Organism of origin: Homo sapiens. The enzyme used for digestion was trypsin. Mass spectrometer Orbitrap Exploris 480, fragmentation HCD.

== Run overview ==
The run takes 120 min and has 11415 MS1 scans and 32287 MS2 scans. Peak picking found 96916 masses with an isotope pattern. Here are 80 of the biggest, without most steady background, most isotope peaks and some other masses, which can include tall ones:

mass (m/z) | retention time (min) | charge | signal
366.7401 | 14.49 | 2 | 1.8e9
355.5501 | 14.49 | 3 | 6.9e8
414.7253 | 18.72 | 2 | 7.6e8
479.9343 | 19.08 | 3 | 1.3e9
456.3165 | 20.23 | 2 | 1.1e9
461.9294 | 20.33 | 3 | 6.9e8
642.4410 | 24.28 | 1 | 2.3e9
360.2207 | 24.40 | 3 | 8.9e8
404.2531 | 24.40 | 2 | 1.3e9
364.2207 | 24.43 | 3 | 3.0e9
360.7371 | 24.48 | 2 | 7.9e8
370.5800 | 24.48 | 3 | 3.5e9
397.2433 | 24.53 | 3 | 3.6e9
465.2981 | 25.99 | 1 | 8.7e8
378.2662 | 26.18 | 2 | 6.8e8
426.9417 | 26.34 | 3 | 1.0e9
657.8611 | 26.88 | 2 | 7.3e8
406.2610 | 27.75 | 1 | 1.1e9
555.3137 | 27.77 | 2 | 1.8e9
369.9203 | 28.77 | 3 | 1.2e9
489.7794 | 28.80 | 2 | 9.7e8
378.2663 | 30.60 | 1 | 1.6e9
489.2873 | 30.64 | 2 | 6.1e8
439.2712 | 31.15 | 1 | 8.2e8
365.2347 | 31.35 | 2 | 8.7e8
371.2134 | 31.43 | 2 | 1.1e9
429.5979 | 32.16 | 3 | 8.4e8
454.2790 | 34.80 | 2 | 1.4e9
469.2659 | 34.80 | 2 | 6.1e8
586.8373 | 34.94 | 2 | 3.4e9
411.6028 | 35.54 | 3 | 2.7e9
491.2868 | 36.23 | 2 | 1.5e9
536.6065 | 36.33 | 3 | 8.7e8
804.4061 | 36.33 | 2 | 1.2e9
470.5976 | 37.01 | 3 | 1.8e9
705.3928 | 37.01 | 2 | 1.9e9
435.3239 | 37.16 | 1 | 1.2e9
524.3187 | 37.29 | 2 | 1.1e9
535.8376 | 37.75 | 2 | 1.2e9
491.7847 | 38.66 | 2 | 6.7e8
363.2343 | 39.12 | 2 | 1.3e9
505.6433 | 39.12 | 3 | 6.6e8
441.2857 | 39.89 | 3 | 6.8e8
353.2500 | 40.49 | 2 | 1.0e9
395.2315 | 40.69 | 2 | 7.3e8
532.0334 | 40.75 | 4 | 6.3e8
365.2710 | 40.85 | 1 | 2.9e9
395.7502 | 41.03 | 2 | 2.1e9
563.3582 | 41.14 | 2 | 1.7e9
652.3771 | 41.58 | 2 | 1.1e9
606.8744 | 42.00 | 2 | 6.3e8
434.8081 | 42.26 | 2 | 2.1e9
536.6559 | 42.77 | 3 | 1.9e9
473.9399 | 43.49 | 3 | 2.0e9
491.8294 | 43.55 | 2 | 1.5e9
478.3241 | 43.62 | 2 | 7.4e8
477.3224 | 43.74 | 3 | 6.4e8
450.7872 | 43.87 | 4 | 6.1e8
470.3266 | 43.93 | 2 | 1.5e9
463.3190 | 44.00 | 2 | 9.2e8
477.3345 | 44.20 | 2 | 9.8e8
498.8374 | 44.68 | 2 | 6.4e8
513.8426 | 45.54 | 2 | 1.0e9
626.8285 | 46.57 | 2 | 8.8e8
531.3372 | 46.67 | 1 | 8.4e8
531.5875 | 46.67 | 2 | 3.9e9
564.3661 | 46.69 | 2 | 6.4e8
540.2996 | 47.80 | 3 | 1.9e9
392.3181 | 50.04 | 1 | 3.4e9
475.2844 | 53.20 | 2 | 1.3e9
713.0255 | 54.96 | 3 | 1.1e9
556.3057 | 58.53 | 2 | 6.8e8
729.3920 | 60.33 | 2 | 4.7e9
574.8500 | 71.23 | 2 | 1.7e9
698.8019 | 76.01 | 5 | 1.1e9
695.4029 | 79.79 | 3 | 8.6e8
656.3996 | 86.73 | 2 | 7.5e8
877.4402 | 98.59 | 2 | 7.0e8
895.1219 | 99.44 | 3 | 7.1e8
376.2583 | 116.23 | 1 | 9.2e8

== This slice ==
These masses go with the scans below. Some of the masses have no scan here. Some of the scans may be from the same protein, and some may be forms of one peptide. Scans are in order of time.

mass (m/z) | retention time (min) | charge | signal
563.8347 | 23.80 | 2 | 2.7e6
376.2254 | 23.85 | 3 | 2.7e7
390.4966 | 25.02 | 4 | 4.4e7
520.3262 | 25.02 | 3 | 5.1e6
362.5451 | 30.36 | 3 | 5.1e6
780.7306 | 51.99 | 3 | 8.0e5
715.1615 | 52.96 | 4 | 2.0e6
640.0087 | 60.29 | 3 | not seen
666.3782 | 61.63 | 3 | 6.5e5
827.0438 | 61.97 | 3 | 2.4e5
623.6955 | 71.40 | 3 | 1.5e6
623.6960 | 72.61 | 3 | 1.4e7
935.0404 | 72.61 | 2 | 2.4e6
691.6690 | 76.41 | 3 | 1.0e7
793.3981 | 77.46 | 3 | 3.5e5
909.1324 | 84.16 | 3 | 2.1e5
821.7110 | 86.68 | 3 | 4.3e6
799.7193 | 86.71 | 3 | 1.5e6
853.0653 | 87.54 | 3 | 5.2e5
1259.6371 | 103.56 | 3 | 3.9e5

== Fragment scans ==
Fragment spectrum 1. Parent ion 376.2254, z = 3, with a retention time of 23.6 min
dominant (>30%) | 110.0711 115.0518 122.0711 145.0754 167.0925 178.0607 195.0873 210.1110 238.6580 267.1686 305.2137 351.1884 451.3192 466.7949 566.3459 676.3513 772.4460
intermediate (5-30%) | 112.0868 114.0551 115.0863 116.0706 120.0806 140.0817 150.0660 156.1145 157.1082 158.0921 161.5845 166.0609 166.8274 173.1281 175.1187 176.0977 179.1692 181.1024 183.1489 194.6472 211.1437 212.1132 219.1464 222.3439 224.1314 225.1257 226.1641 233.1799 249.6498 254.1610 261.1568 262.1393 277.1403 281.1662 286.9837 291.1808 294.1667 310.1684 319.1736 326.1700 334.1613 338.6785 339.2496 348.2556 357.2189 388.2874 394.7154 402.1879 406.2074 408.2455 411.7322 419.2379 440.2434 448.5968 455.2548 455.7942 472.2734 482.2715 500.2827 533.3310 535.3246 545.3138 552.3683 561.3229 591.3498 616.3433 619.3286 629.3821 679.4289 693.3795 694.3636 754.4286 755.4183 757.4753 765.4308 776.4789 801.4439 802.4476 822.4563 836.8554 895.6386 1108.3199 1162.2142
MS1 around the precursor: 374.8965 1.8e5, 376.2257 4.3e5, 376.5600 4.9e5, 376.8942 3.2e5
Candidates:
1. GHRPLDK[TMTpro]	0.99
Protein: Fibrinogen beta chain (FGB, P02675)
Fragment ions:
  110.07 imm(H)
  112.09 imm(R-NH3)
  167.09 a2+
  176.10 b3++
  195.09 b2+
  226.16 y1++
  281.17 b5++
  305.21 cleaved tag
  326.17 int. PLD
  334.16 b3-NH3+
  338.68 b6++
  351.19 b3+
  357.22 y6+++
  451.32 y1+
  466.79 y5++
  482.27 int. RPLD
  533.33 a5+
  535.32 y6++
  561.32 b5+
  566.35 y2+
  676.35 b6+
  679.43 y3+
  776.48 y4+

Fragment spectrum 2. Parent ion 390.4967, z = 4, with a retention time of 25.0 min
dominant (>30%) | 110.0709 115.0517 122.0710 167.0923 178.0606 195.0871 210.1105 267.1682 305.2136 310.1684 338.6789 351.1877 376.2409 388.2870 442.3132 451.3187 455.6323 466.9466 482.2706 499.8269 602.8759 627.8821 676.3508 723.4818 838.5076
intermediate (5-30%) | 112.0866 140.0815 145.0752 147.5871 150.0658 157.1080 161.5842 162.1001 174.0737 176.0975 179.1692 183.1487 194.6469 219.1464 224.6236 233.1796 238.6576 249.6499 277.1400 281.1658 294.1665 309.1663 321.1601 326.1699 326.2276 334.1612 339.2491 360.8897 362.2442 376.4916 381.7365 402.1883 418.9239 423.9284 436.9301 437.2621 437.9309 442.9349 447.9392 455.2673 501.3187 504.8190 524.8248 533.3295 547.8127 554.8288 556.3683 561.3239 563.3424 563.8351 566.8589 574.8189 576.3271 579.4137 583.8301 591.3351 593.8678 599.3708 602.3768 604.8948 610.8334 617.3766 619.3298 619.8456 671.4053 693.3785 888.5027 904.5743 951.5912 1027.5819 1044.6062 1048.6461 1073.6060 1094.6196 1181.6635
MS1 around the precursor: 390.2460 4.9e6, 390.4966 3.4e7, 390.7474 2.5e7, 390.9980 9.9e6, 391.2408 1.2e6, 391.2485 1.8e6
Compared with scan 1, the neutral mass is about 432.30 Da heavier. Recurring here: that scan's b2+, b3+, b3++, b5+, b5++, b6+, b6++ and y1+. Shifted by that mass, divided by the ion's charge: scan 1's y1++ to 442.31 (y2++ here), y6+++ to 501.32 (y7+++ here).
Candidates:
1. GHRPLDK[TMTpro]K[TMTpro]	0.99
Protein: Fibrinogen beta chain (FGB, P02675)
Fragment ions:
  110.07 imm(H)
  112.09 imm(R-NH3)
  167.09 a2+
  176.10 b3++
  195.09 b2+
  224.62 b4++
  281.17 b5++
  305.21 cleaved tag
  326.17 int. PLD
  334.16 b3-NH3+
  338.68 b6++
  351.19 b3+
  376.24 y7++++
  376.49 y7++++ 13C
  442.31 y2++
  451.32 y1+
  455.63 y6+++
  482.27 int. RPLD
  499.83 y3++
  501.32 y7+++
  533.33 a5+
  554.83 b7++
  556.37 y4++
  561.32 b5+
  604.89 y5++
  676.35 b6+

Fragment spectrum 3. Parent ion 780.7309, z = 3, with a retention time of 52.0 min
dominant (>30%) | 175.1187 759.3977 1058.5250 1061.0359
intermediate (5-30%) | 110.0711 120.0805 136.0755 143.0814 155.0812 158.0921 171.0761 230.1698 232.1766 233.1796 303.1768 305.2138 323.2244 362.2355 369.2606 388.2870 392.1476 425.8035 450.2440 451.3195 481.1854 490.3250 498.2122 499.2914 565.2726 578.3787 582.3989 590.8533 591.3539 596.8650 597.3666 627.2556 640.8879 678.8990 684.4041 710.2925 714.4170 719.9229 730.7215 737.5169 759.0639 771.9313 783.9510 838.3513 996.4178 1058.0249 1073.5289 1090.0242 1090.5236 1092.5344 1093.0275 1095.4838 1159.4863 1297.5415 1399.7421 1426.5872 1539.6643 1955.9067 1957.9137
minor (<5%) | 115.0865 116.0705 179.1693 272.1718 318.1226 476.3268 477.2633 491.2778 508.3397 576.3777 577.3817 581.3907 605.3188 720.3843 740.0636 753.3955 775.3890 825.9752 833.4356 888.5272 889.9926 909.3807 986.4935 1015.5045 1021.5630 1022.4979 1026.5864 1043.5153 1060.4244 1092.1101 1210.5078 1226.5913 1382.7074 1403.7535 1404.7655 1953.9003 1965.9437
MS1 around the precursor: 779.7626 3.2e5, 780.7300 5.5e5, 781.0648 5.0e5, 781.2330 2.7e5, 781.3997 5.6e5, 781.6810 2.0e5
Candidates:
1. [TMTpro]-K[TMTpro]LESDVSAQM[Oxidation]EYC[Carbamidomethyl]R	0.99
Protein: Fibrinogen beta chain (FGB, P02675)
Fragment ions:
  136.08 imm(Y)
  158.09 y1-NH3+
  175.12 y1+
  305.21 cleaved tag
  318.12 y2-NH3+
  369.26 b1++
  425.80 b2++
  481.19 y3-NH3+
  490.33 b3++
  498.21 y3+
  591.35 b5++
  627.26 y4+
  640.89 b6++
  684.40 b7++
  710.29 y5-CH4SO+
  719.92 b8++
  737.52 b1+
  759.40 parent-CH4SO+++
  783.95 b9++
  838.35 y6-CH4SO+
  996.42 y8-CH4SO+
  1060.42 y8+
  1095.48 y9-CH4SO+
  1159.49 y9+
  1210.51 y10-CH4SO+
  1297.54 y11-CH4SO+
  1426.59 y12-CH4SO+
  1539.66 y13-CH4SO+

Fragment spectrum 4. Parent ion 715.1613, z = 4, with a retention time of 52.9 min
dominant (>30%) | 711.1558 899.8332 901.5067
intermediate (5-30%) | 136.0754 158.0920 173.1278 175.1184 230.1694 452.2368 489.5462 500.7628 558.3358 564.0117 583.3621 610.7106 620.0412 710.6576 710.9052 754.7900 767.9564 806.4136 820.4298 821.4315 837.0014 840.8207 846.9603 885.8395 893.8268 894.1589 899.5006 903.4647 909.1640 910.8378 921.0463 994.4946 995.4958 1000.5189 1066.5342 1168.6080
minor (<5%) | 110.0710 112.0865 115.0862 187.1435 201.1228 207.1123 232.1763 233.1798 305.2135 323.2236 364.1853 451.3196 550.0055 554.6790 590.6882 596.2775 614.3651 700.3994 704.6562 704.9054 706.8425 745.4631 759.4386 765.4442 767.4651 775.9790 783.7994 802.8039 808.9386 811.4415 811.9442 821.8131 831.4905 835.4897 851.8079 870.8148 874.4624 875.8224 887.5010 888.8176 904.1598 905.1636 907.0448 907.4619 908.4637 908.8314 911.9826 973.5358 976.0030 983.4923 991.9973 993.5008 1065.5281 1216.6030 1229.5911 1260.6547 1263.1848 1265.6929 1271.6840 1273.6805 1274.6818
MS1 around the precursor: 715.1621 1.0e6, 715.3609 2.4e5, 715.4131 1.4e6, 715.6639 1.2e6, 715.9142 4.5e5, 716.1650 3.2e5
Candidates:
1. [TMTpro]-K[TMTpro]R[Methyl]EEAPSLRPAPPPISGGGYR	0.35
2. [TMTpro]-K[TMTpro]RE[Methyl]EAPSLRPAPPPISGGGYR	0.25
3. [TMTpro]-K[TMTpro]REE[Methyl]APSLRPAPPPISGGGYR	0.25
Localization is not certain.
Protein: Fibrinogen beta chain (FGB, P02675)
Fragment ions for the first candidate:
  112.09 imm(R-NH3)
  136.08 imm(Y)
  158.09 y1-NH3+
  175.12 y1+
  305.21 cleaved tag
  452.24 y9++
  500.76 y10++
  564.01 b9+++
  583.36 b4++
  596.28 y6+
  620.04 b11+++
  710.66 parent-H2O++++
  710.91 parent-NH3++++
  711.16 parent-NH3++++ 13C
  754.79 b15+++
  767.47 b8++
  783.80 b16+++
  802.80 b17+++
  806.41 y8+
  811.44 y16++
  811.94 y16++ 13C
  821.81 b18+++
  837.00 b9-NH3++
  840.82 b19+++
  846.96 y17++
  903.46 y9+
  921.05 b11-NH3++
  976.00 y19++
  983.49 y10-NH3+
  1000.52 y10+
  1168.61 y12+

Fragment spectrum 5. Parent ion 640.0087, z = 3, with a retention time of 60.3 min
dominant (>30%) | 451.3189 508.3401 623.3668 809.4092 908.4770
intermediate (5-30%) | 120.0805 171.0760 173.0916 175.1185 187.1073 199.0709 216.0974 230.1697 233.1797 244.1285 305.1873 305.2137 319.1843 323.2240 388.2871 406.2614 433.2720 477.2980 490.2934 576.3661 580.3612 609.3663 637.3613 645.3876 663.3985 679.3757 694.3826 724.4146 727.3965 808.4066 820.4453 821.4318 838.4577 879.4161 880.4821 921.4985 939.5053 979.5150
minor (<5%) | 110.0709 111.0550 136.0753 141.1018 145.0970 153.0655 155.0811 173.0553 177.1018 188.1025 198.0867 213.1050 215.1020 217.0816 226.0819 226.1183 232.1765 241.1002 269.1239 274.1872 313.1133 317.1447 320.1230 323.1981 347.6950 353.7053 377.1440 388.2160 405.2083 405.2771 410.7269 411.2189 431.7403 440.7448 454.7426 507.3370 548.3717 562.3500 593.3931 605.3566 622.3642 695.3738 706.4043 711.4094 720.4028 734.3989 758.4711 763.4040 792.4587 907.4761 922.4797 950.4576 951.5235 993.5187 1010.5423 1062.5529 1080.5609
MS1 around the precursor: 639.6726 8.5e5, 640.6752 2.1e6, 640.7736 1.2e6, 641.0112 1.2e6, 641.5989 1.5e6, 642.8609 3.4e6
Candidates:
1. [TMTpro]-QGFGN[Deamidated]VATNTDGK[TMTpro]	0.99
Protein: Fibrinogen beta chain (FGB, P02675)
Fragment ions:
  120.08 imm(F)
  145.10 int. AT-CO
  155.08 int. AT-H2O
  173.06 int. GN[Deamidated]
  173.09 int. AT
  187.11 int. N[Deamidated]V-CO
  188.10 int. TN-CO
  198.09 int. TN-H2O
  199.07 int. TD-H2O
  215.10 int. N[Deamidated]V
  216.10 int. TN
  217.08 int. TD
  305.21 cleaved tag
  317.14 int. TNT
  320.12 int. FGN[Deamidated]
  353.71 y4-H2O++
  377.14 int. GFGN[Deamidated]
  405.28 a1+
  410.73 y5-H2O++
  411.22 y5-NH3++
  433.27 b1+
  451.32 y1+
  490.29 b2+
  508.34 y2+
  605.36 y3-H2O+
  609.37 a3+
  623.37 y3+
  637.36 b3+
  694.38 b4+
  706.40 y4-H2O+
  724.41 y4+
  809.41 b5+
  820.45 y5-H2O+
  821.43 y5-NH3+
  838.46 y5+
  880.48 a6+
  908.48 b6+
  921.50 y6-H2O+
  922.48 y6-NH3+
  939.51 y6+
  951.52 a7+
  979.52 b7+
  993.52 y7-NH3+
  1010.54 y7+
  1062.55 b8-H2O+
  1080.56 b8+

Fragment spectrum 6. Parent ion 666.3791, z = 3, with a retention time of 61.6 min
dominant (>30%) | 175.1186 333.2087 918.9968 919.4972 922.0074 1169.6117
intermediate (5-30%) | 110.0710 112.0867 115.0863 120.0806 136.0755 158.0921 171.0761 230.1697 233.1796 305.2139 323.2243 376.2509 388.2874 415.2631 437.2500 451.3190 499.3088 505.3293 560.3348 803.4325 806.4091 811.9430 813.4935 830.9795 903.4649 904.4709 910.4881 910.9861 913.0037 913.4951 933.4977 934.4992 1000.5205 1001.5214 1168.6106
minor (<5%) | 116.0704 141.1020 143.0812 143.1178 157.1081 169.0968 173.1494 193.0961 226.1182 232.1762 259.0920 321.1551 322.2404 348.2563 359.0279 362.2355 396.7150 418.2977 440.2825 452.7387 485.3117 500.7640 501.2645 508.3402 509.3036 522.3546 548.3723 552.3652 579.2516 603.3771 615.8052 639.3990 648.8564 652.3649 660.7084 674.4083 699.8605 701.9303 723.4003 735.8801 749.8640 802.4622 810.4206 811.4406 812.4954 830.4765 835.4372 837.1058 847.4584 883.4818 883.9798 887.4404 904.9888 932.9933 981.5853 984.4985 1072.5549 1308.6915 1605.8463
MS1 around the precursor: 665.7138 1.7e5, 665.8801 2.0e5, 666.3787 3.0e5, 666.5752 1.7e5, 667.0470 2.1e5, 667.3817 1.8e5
Candidates:
1. [TMTpro]-APSLRPAPPPISGGGYR	0.99
Protein: Fibrinogen beta chain (FGB, P02675)
Fragment ions:
  112.09 imm(R-NH3)
  136.08 imm(Y)
  157.11 y1-H2O+
  158.09 y1-NH3+
  175.12 y1+
  305.21 cleaved tag
  321.16 y2-NH3+
  348.26 a1+
  376.25 b1+
  415.26 b5++
  499.31 b7++
  500.76 y10++
  501.26 y10++ 13C
  560.33 b3+
  579.25 y6-NH3+
  660.71 parent-NH3+++
  806.41 y8+
  811.44 y16++
  812.50 b5-NH3+
  830.48 b15++
  830.98 b15++ 13C
  903.46 y9+
  1000.52 y10+
  1168.61 y12+

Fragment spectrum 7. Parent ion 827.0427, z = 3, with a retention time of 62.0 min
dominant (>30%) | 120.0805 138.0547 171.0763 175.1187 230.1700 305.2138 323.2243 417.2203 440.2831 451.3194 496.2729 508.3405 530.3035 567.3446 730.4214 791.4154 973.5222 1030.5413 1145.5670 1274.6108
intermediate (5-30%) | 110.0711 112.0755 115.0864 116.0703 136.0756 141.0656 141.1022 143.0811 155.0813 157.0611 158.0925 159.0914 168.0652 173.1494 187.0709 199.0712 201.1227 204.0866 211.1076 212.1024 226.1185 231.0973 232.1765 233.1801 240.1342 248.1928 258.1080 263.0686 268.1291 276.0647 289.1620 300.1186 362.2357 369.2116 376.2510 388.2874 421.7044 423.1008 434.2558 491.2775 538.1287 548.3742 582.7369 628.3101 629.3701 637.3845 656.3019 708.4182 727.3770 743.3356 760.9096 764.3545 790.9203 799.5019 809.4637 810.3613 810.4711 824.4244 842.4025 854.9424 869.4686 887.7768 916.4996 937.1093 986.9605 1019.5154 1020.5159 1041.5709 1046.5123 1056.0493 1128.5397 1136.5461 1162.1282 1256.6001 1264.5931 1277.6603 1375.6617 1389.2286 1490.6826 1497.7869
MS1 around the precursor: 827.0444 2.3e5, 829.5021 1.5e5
Candidates:
1. [TMTpro]-VYC[Carbamidomethyl]DM[Oxidation]N[Deamidated]TEN[Deamidated]GGWTVIQNR	0.98
Protein: Fibrinogen beta chain (FGB, P02675)
Fragment ions:
  136.08 imm(Y)
  158.09 y1-NH3+
  159.09 imm(W)
  175.12 y1+
  289.16 y2+
  305.21 cleaved tag
  417.22 y3+
  423.10 int. C[Carbamidomethyl]DM[Oxidation]
  530.30 y4+
  538.13 int. C[Carbamidomethyl]DM[Oxidation]N[Deamidated]
  567.34 b2+
  629.37 y5+
  727.38 b3+
  730.42 y6+
  810.36 y14-H2O++
  842.40 b4+
  916.50 y7+
  973.52 y8+
  1030.54 y9+
  1128.54 y10-NH3+
  1145.57 y10+
  1256.60 y11-H2O+
  1274.61 y11+
  1375.66 y12+
  1490.68 y13+

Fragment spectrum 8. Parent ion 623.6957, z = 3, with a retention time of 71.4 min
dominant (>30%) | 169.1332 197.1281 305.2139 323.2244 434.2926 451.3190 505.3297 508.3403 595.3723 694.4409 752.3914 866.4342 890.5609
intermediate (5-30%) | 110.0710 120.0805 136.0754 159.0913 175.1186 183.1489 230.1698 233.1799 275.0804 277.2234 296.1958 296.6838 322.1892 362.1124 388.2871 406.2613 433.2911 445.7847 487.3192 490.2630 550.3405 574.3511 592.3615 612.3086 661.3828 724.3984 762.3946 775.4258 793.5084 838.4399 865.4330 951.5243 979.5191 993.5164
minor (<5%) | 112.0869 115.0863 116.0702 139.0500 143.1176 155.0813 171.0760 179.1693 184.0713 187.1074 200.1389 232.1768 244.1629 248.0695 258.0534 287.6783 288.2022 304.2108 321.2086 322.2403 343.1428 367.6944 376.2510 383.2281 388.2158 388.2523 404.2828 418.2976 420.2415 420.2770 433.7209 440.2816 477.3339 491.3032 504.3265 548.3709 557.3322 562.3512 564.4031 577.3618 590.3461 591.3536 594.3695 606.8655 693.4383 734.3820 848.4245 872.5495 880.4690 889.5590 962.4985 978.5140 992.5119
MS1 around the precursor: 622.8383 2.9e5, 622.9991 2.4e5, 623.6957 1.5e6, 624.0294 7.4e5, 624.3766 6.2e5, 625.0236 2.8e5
Candidates:
1. [TMTpro]-TVSC[Carbamidomethyl]NIPVVSGK[TMTpro]	0.99
Protein: Fibrinogen beta chain (FGB, P02675)
Fragment ions:
  169.13 int. PV-CO
  187.11 int. VS
  197.13 int. PV
  248.07 int. SC[Carbamidomethyl]
  275.08 int. C[Carbamidomethyl]N
  296.20 int. PVV
  305.21 cleaved tag
  362.11 int. SC[Carbamidomethyl]N
  383.23 int. PVVS
  388.25 y5-H2O++
  406.26 b1+
  434.29 y1-NH3+
  445.78 y6++
  451.32 y1+
  477.33 a2+
  487.32 b2-H2O+
  505.33 b2+
  508.34 y2+
  550.34 y8-H2O++
  574.35 b3-H2O+
  577.36 y3-H2O+
  592.36 b3+
  595.37 y3+
  694.44 y4+
  724.40 a4+
  734.38 b4-H2O+
  752.39 b4+
  793.51 y5+
  838.44 a5+
  848.42 b5-H2O+
  866.43 b5+
  872.55 y6-H2O+
  890.56 y6+
  951.52 a6+
  962.50 b6-NH3+
  979.52 b6+

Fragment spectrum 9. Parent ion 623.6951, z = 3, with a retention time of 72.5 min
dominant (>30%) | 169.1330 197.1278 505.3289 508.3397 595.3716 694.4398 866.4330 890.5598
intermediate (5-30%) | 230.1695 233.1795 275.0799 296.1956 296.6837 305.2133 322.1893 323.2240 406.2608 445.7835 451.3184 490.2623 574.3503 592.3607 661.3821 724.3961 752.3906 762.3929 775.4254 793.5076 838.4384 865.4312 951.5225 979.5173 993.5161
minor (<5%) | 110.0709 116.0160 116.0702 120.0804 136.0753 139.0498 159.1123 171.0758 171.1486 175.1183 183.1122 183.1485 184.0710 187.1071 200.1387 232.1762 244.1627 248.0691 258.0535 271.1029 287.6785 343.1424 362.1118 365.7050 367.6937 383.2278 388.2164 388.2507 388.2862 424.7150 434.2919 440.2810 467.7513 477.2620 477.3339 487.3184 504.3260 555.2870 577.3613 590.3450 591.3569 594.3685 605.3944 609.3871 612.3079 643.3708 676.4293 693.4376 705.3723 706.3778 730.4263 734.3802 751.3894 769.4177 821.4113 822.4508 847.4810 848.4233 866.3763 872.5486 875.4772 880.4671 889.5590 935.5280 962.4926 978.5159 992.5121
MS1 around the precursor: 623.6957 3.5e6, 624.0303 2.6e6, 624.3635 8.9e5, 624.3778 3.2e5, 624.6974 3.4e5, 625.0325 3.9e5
Same precursor as scan 8. Recurring here: that scan's b6+, y1+, y2+, y3+, y4+, y5+, y6+ and y6++.
Candidates:
1. [TMTpro]-TVSC[Carbamidomethyl]NIPVVSGK[TMTpro]	0.99
Protein: Fibrinogen beta chain (FGB, P02675)
Fragment ions:
  159.11 int. VS-CO
  169.13 int. PV-CO
  187.11 int. VS
  197.13 int. PV
  248.07 int. SC[Carbamidomethyl]
  275.08 int. C[Carbamidomethyl]N
  296.20 int. PVV
  305.21 cleaved tag
  362.11 int. SC[Carbamidomethyl]N
  383.23 int. PVVS
  388.25 y5-H2O++
  406.26 b1+
  434.29 y1-NH3+
  445.78 y6++
  451.32 y1+
  477.33 a2+
  487.32 b2-H2O+
  505.33 b2+
  508.34 y2+
  574.35 b3-H2O+
  577.36 y3-H2O+
  592.36 b3+
  595.37 y3+
  676.43 y4-H2O+
  694.44 y4+
  724.40 a4+
  734.38 b4-H2O+
  752.39 b4+
  793.51 y5+
  838.44 a5+
  848.42 b5-H2O+
  866.43 b5+
  872.55 y6-H2O+
  890.56 y6+
  951.52 a6+
  962.49 b6-NH3+
  979.52 b6+

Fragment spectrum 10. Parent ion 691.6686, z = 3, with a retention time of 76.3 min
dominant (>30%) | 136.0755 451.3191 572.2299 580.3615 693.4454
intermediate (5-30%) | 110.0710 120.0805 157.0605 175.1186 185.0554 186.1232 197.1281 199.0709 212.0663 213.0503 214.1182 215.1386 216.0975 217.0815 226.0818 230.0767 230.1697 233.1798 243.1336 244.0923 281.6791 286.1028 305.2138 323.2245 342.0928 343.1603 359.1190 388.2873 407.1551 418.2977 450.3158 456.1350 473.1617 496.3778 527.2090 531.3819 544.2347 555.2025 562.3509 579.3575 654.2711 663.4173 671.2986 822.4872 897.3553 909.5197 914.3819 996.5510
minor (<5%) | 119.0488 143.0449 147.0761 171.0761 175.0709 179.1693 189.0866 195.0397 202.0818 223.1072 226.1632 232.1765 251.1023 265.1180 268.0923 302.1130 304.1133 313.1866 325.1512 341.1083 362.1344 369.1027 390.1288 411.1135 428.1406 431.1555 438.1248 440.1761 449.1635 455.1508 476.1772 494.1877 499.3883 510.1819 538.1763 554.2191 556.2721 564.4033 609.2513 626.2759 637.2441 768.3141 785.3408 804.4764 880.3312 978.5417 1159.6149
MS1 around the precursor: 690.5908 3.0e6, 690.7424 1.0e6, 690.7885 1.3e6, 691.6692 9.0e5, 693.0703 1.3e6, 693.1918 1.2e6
Candidates:
1. DNENVVNEYSSELEK[TMTpro]	0.99
Protein: Fibrinogen beta chain (FGB, P02675)
Fragment ions:
  136.08 imm(Y)
  147.08 int. SS-CO
  157.06 int. SS-H2O
  175.07 int. SS
  186.12 int. NV-CO
  189.09 int. SE-CO
  199.07 int. SE-H2O
  202.08 a2+
  212.07 b2-H2O+
  213.05 b2-NH3+
  214.12 int. NV
  215.14 int. EL-CO
  216.10 int. NE-CO
  217.08 int. SE
  223.11 int. YS-CO
  226.08 int. NE-H2O
  226.16 y1++
  230.08 b2+
  243.13 int. EL
  244.09 int. NE
  251.10 int. YS
  281.68 y2-H2O++
  286.10 int. SSE-H2O
  304.11 int. SSE
  305.21 cleaved tag
  313.19 int. NVV
  325.15 int. ENV-H2O
  341.11 b3-H2O+
  342.09 b3-NH3+
  343.16 int. ENV
  359.12 b3+
  407.16 int. NEY
  451.32 y1+
  455.15 b4-H2O+
  456.14 b4-NH3+
  473.16 b4+
  494.19 int. NEYS
  544.23 a5+
  554.22 b5-H2O+
  555.20 b5-NH3+
  562.35 y2-H2O+
  572.23 b5+
  580.36 y2+
  654.27 b6-NH3+
  671.30 b6+
  693.45 y3+
  768.31 b7-NH3+
  785.34 b7+
  804.48 y4-H2O+
  822.49 y4+
  897.36 b8-NH3+
  909.52 y5+
  914.38 b8+
  978.54 y6-H2O+
  996.55 y6+
  1159.61 y7+

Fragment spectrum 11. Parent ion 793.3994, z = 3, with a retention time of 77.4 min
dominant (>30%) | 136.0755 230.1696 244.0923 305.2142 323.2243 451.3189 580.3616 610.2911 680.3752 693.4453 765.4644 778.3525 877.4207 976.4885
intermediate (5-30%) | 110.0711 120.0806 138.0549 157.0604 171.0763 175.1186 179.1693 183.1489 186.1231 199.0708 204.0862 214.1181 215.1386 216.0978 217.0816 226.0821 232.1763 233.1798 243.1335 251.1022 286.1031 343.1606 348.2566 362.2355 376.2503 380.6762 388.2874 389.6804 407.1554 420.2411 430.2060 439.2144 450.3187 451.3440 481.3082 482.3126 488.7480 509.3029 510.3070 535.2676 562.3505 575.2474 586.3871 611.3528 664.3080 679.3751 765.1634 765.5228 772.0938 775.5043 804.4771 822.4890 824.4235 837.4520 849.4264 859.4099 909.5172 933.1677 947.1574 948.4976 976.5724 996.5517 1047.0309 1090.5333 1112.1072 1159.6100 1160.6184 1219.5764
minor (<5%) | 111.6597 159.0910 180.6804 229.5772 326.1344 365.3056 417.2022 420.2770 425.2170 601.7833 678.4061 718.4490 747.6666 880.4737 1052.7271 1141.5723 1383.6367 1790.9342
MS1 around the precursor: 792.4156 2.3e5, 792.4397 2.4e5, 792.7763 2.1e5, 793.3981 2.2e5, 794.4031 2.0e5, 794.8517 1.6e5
Compared with scan 10, the neutral mass is about 305.19 Da heavier. Shared peaks include scan 10's y1+, y2+, y3+, y4+, y5+, y6+ and y7+. Shifted by that mass: scan 10's b2+ to 535.27, b3+ to 664.31, b4+ to 778.35, b5+ to 877.42, b6+ to 976.49.
Candidates:
1. [TMTpro]-DN[Deamidated]ENVVNEYSSELEK[TMTpro]	0.99
Protein: Fibrinogen beta chain (FGB, P02675)
Fragment ions:
  136.08 imm(Y)
  186.12 int. NV-CO
  199.07 int. SE-H2O
  214.12 int. NV
  215.14 int. EL-CO
  216.10 int. EN-CO
  217.08 int. SE
  226.08 int. EN-H2O
  243.13 int. EL
  244.09 int. EN
  251.10 int. YS
  305.21 cleaved tag
  343.16 int. ENV
  407.16 int. NEY
  420.24 b1+
  451.32 y1+
  535.27 b2+
  562.35 y2-H2O+
  580.36 y2+
  664.31 b3+
  693.45 y3+
  778.35 b4+
  804.48 y4-H2O+
  822.49 y4+
  849.43 y12-NH3++
  859.41 b5-H2O+
  877.42 b5+
  909.52 y5+
  948.50 a6+
  976.49 b6+
  996.55 y6+
  1090.53 b7+
  1159.61 y7+
  1160.62 y7+ 13C
  1219.58 b8+

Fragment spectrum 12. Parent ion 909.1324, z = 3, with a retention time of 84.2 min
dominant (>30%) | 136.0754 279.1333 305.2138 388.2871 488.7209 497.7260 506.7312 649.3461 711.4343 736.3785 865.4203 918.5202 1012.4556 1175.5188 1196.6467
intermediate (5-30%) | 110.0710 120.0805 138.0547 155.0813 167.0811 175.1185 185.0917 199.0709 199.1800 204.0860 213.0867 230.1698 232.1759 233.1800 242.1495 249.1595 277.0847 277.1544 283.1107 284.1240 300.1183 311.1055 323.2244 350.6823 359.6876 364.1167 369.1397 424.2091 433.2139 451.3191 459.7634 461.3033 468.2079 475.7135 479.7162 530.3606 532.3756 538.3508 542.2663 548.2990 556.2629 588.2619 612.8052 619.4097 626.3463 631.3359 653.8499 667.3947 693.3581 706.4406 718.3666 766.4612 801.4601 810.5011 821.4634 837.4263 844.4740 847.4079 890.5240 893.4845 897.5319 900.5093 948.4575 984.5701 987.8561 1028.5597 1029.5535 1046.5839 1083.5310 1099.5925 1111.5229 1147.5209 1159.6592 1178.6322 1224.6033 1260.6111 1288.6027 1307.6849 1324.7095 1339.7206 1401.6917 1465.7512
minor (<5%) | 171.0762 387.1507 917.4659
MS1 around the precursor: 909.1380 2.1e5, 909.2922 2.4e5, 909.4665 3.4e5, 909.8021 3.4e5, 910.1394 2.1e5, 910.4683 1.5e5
Candidates:
1. [TMTpro]-GGETSEM[Oxidation]YLIQPDSSVK[TMTpro]PY	0.99
Protein: Fibrinogen beta chain (FGB, P02675)
Fragment ions:
  136.08 imm(Y)
  185.09 int. PD-CO
  213.09 int. PD
  242.15 int. IQ
  249.16 int. YL-CO
  277.08 int. EM[Oxidation]
  277.15 int. YL
  279.13 y2+
  283.11 int. M[Oxidation]Y-CO
  300.12 int. PDS
  305.21 cleaved tag
  311.11 int. M[Oxidation]Y
  364.12 int. SEM[Oxidation]
  387.15 int. PDSS
  530.36 int. K[TMTpro]P
  532.38 int. VK[TMTpro]
  548.30 b3+
  619.41 int. SVK[TMTpro]
  631.34 b4-H2O+
  649.35 b4+
  653.85 y9-H2O++
  706.44 int. SSVK[TMTpro]
  711.43 y3+
  718.37 b5-H2O+
  736.38 b5+
  810.50 y4+
  837.43 a6+
  847.41 b6-H2O+
  865.42 b6+
  897.53 y5+
  918.52 int. PDSSVK[TMTpro]
  948.46 b7-CH4SO+
  984.57 y6+
  1012.46 b7+
  1099.59 y7+
  1111.52 b8-CH4SO+
  1147.52 a8+
  1175.52 b8+
  1178.63 y8-H2O+
  1196.65 y8+
  1224.60 b9-CH4SO+
  1260.61 a9+
  1288.60 b9+
  1307.68 y9-NH3+
  1324.71 y9+
  1401.69 b10+
  1465.75 b11-CH4SO+

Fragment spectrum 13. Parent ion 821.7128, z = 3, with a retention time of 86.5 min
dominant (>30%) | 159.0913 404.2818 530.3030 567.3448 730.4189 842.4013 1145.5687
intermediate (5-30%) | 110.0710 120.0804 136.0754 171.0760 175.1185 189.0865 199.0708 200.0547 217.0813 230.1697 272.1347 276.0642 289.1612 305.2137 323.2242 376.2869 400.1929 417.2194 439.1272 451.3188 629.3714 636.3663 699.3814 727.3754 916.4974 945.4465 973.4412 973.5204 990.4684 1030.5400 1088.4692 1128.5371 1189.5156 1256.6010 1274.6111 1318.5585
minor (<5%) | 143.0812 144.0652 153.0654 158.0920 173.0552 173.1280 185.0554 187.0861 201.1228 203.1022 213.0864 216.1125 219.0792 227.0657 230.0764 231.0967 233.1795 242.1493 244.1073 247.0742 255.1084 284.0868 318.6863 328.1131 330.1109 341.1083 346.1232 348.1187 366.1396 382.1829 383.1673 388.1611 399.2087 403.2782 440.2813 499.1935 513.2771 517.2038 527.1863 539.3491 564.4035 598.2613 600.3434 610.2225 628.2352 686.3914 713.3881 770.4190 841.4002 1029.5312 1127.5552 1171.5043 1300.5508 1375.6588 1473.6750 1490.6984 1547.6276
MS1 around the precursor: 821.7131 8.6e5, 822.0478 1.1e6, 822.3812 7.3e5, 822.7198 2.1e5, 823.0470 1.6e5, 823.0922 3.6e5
Against scan 7, this peptide measures about 15.99 Da lighter. The peaks in common include that scan's y5+, y6+, y7+, y8+, y9+, y10+, y11+ and y12+.
Candidates:
1. [TMTpro]-VYC[Carbamidomethyl]DMN[Deamidated]TEN[Deamidated]GGWTVIQNR	0.99
Protein: Fibrinogen beta chain (FGB, P02675)
Fragment ions:
  136.08 imm(Y)
  158.09 y1-NH3+
  159.09 imm(W)
  173.06 int. N[Deamidated]G
  173.13 int. TV-CO
  175.12 y1+
  189.09 int. N[Deamidated]T-CO
  199.07 int. N[Deamidated]T-H2O
  201.12 int. TV
  203.10 int. TE-CO
  213.09 int. TE-H2O
  216.11 int. GW-CO
  217.08 int. N[Deamidated]T
  219.08 int. DM-CO
  230.08 int. N[Deamidated]GG
  231.10 int. TE
  242.15 int. IQ
  244.11 int. GW
  247.07 int. DM
  272.13 y2-NH3+
  276.06 int. C[Carbamidomethyl]D
  289.16 y2+
  305.21 cleaved tag
  328.11 int. N[Deamidated]TE-H2O
  330.11 int. MN[Deamidated]T-H2O
  346.12 int. N[Deamidated]TE
  348.12 int. MN[Deamidated]T
  376.29 a1+
  399.21 y3-H2O+
  400.19 y3-NH3+
  404.28 b1+
  417.22 y3+
  439.13 int. YC[Carbamidomethyl]D
  513.28 y4-NH3+
  530.30 y4+
  539.35 a2+
  567.34 b2+
  629.37 y5+
  699.38 a3+
  713.39 y6-NH3+
  727.38 b3+
  730.42 y6+
  842.40 b4+
  916.50 y7+
  945.45 a5+
  973.44 b5+
  973.52 y8+
  1030.54 y9+
  1088.47 b6+
  1127.56 y10-H2O+
  1128.54 y10-NH3+
  1145.57 y10+
  1171.50 b7-H2O+
  1189.52 b7+
  1256.60 y11-H2O+
  1274.61 y11+
  1300.55 b8-H2O+
  1318.56 b8+
  1375.66 y12+
  1547.63 b11+

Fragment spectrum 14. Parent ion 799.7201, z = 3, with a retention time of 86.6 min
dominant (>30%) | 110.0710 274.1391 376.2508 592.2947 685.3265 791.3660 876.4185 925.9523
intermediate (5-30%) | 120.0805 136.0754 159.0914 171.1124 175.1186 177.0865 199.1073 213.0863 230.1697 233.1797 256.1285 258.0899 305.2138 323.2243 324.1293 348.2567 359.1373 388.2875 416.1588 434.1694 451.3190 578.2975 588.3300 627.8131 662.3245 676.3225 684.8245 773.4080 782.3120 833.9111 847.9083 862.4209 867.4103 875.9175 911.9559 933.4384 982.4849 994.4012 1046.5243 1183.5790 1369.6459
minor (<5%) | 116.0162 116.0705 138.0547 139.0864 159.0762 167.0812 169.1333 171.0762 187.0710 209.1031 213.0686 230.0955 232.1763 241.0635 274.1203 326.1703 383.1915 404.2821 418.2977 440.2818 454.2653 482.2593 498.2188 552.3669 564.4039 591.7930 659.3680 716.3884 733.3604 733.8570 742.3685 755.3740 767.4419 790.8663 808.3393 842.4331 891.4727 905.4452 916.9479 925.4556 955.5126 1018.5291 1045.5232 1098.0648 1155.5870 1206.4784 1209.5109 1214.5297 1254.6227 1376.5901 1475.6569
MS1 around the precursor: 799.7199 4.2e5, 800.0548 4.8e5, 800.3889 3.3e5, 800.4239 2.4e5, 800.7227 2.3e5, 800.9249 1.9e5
Candidates:
1. [TMTpro]-APDAGGC[Carbamidomethyl]LHADPDLGVLC[Carbamidomethyl]PTG	0.99
Protein: Fibrinogen beta chain (FGB, P02675)
Fragment ions:
  110.07 imm(H)
  159.08 y2-H2O+
  171.11 int. LG
  177.09 y2+
  187.07 int. DA
  199.11 int. PT
  209.10 int. HA
  213.09 int. PD
  230.10 int. C[Carbamidomethyl]P-CO
  256.13 y3-H2O+
  258.09 int. C[Carbamidomethyl]P
  274.12 int. C[Carbamidomethyl]L
  274.14 y3+
  305.21 cleaved tag
  324.13 int. HAD
  326.17 int. PDL
  348.26 a1+
  359.14 int. C[Carbamidomethyl]PT
  376.25 b1+
  383.19 int. PDLG
  416.16 y4-H2O+
  434.17 y4+
  482.26 int. PDLGV
  588.33 b3+
  592.29 b9++
  627.81 b10++
  659.37 b4+
  676.32 y13++
  685.33 b11++
  716.39 b5+
  733.86 b12++
  773.41 b6+
  791.37 b13++
  847.91 b14++
  867.41 b15-H2O++
  876.42 b15++
  905.45 a7+
  916.95 b16-H2O++
  925.95 b16++
  933.44 b7+
  1018.53 a8+
  1046.52 b8+
  1155.59 a9+
  1183.58 b9+
  1254.62 b10+
  1369.65 b11+

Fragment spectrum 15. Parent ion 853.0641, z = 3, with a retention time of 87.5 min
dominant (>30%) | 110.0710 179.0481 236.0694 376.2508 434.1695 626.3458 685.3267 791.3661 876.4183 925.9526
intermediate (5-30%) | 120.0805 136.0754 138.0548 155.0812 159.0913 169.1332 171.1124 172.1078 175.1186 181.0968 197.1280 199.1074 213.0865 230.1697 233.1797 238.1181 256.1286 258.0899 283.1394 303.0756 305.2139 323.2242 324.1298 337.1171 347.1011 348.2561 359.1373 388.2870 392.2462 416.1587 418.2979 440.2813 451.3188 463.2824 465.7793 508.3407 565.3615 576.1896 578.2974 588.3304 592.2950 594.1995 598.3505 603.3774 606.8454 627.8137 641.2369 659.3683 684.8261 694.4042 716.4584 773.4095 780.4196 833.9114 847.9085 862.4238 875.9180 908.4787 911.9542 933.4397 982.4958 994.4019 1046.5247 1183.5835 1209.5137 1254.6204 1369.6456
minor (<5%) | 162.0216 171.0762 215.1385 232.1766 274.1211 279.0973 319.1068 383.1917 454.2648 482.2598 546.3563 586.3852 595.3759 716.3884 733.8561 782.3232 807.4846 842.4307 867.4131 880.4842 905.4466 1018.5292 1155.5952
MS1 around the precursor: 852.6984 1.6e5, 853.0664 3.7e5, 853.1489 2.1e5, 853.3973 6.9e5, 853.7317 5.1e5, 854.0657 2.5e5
Compared with scan 14, this peptide measures about 160.03 Da heavier. Recurring here: scan 14's b10++, b11+, b11++, b12++, b13++, b14++, b15++ and b16++. Shifted by that mass: that scan's y2+ to 337.12 (y3+ here), y3+ to 434.17 (y4+ here), y4+ to 594.20 (y5+ here).
Candidates:
1. [TMTpro]-APDAGGC[Carbamidomethyl]LHADPDLGVLC[Carbamidomethyl]PTGC[Carbamidomethyl]	0.99
Protein: Fibrinogen beta chain (FGB, P02675)
Fragment ions:
  110.07 imm(H)
  171.11 int. LG
  179.05 y1+
  181.10 int. PT-H2O
  199.11 int. PT
  213.09 int. PD
  236.07 y2+
  238.12 int. PTG-H2O
  256.13 int. PTG
  258.09 int. C[Carbamidomethyl]P
  274.12 int. C[Carbamidomethyl]L
  305.21 cleaved tag
  319.11 y3-H2O+
  324.13 int. HAD
  337.12 y3+
  348.26 a1+
  359.14 int. C[Carbamidomethyl]PT
  376.25 b1+
  383.19 int. PDLG
  416.16 y4-H2O+
  434.17 y4+
  482.26 int. PDLGV
  576.19 y5-H2O+
  588.33 b3+
  592.30 b9++
  594.20 y5+
  627.81 b10++
  659.37 b4+
  685.33 b11++
  716.39 b5+
  733.86 b12++
  773.41 b6+
  791.37 b13++
  847.91 b14++
  867.41 b15-H2O++
  876.42 b15++
  905.45 a7+
  925.95 b16++
  933.44 b7+
  982.50 b17++
  1018.53 a8+
  1046.52 b8+
  1155.60 a9+
  1183.58 b9+
  1254.62 b10+
  1369.65 b11+

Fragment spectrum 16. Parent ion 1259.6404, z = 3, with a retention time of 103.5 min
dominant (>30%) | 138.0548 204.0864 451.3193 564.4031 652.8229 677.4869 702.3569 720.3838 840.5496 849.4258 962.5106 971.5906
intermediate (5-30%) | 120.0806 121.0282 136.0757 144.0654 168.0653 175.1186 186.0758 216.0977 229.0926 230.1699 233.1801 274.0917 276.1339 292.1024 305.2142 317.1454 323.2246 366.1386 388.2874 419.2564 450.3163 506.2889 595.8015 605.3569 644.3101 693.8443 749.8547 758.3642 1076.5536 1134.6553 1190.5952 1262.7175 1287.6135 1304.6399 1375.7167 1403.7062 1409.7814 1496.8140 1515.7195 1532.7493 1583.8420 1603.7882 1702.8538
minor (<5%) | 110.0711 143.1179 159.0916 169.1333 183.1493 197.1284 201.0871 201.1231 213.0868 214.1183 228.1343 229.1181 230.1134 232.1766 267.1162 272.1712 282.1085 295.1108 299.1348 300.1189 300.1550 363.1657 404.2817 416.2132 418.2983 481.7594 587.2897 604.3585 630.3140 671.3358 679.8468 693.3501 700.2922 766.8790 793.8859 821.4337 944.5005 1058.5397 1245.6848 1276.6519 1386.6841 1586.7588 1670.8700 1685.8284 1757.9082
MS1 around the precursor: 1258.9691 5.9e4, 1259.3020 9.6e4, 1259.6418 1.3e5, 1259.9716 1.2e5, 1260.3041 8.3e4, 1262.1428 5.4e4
Candidates:
1. [TMTpro]-NSVDELNNNVEAVSQTSSSSFQYMYLLK[TMTpro] selected as M+1	0.99
Protein: Fibrinogen beta chain (FGB, P02675)
Fragment ions:
  120.08 imm(F)
  136.08 imm(Y)
  201.09 int. EA
  201.12 int. VE-CO
  214.12 int. NV
  216.10 int. SQ
  228.13 int. LN
  229.09 int. NN
  229.12 int. VE
  230.11 int. QT
  267.12 int. YM-CO
  276.13 int. FQ
  295.11 int. YM
  299.13 int. SQT-H2O
  300.16 int. VEA
  305.21 cleaved tag
  317.15 int. SQT
  363.17 int. SFQ
  416.21 int. VSQT
  419.26 b1+
  451.32 y1+
  506.29 b2+
  564.40 y2+
  605.36 b3+
  677.49 y3+
  720.38 b4+
  821.43 a5+
  840.55 y4+
  849.43 b5+
  944.50 b6-H2O+
  962.51 b6+
  971.59 y5+
  1058.54 b7-H2O+
  1076.55 b7+
  1134.66 y6+
  1190.60 b8+
  1245.68 y7-NH3+
  1262.72 y7+
  1276.65 a9+
  1287.61 b9-NH3+
  1304.64 b9+
  1375.72 a10+
  1386.68 b10-NH3+
  1403.71 b10+
  1409.78 y8+
  1496.81 y9+
  1515.72 b11-NH3+
  1532.75 b11+
  1583.84 y10+
  1586.76 b12-NH3+
  1603.79 b12+
  1670.87 y11+
  1685.83 b13-NH3+
  1702.85 b13+
  1757.91 y12+

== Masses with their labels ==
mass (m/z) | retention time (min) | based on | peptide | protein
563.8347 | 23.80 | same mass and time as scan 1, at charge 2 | GHRPLDK[TMTpro] | FGB
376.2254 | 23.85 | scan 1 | GHRPLDK[TMTpro] | FGB
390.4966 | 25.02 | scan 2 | GHRPLDK[TMTpro]K[TMTpro] | FGB
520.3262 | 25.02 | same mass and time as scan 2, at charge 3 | GHRPLDK[TMTpro]K[TMTpro] | FGB
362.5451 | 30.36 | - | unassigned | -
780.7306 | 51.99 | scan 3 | [TMTpro]-K[TMTpro]LESDVSAQM[Oxidation]EYC[Carbamidomethyl]R | FGB
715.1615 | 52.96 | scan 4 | [TMTpro]-K[TMTpro]R[Methyl]EEAPSLRPAPPPISGGGYR (site uncertain) | FGB
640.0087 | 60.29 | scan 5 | [TMTpro]-QGFGN[Deamidated]VATNTDGK[TMTpro] | FGB
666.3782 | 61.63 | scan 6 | [TMTpro]-APSLRPAPPPISGGGYR | FGB
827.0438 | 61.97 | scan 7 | [TMTpro]-VYC[Carbamidomethyl]DM[Oxidation]N[Deamidated]TEN[Deamidated]GGWTVIQNR | FGB
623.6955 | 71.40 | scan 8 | [TMTpro]-TVSC[Carbamidomethyl]NIPVVSGK[TMTpro] | FGB
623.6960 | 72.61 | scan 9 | [TMTpro]-TVSC[Carbamidomethyl]NIPVVSGK[TMTpro] | FGB
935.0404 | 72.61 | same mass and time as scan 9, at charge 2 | [TMTpro]-TVSC[Carbamidomethyl]NIPVVSGK[TMTpro] | FGB
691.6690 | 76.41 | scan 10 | DNENVVNEYSSELEK[TMTpro] | FGB
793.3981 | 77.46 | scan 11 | [TMTpro]-DN[Deamidated]ENVVNEYSSELEK[TMTpro] | FGB
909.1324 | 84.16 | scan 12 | [TMTpro]-GGETSEM[Oxidation]YLIQPDSSVK[TMTpro]PY | FGB
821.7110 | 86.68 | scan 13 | [TMTpro]-VYC[Carbamidomethyl]DMN[Deamidated]TEN[Deamidated]GGWTVIQNR | FGB
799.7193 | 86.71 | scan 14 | [TMTpro]-APDAGGC[Carbamidomethyl]LHADPDLGVLC[Carbamidomethyl]PTG | FGB
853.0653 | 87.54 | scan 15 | [TMTpro]-APDAGGC[Carbamidomethyl]LHADPDLGVLC[Carbamidomethyl]PTGC[Carbamidomethyl] | FGB
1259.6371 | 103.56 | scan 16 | [TMTpro]-NSVDELNNNVEAVSQTSSSSFQYMYLLK[TMTpro] selected as M+1 | FGB

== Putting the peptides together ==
- Scans 1, 2, 3, 4, 5, 6, 7, 8, 9, 10, 11, 12, 13, 14, 15 and 16: 13 peptides of Fibrinogen beta chain (FGB, P02675). These scans cover residues 45-72, 89-110, 125-152, 164-178, 211-224, 228-239, 248-266, 268-285 and 301-313 of its 491 residues.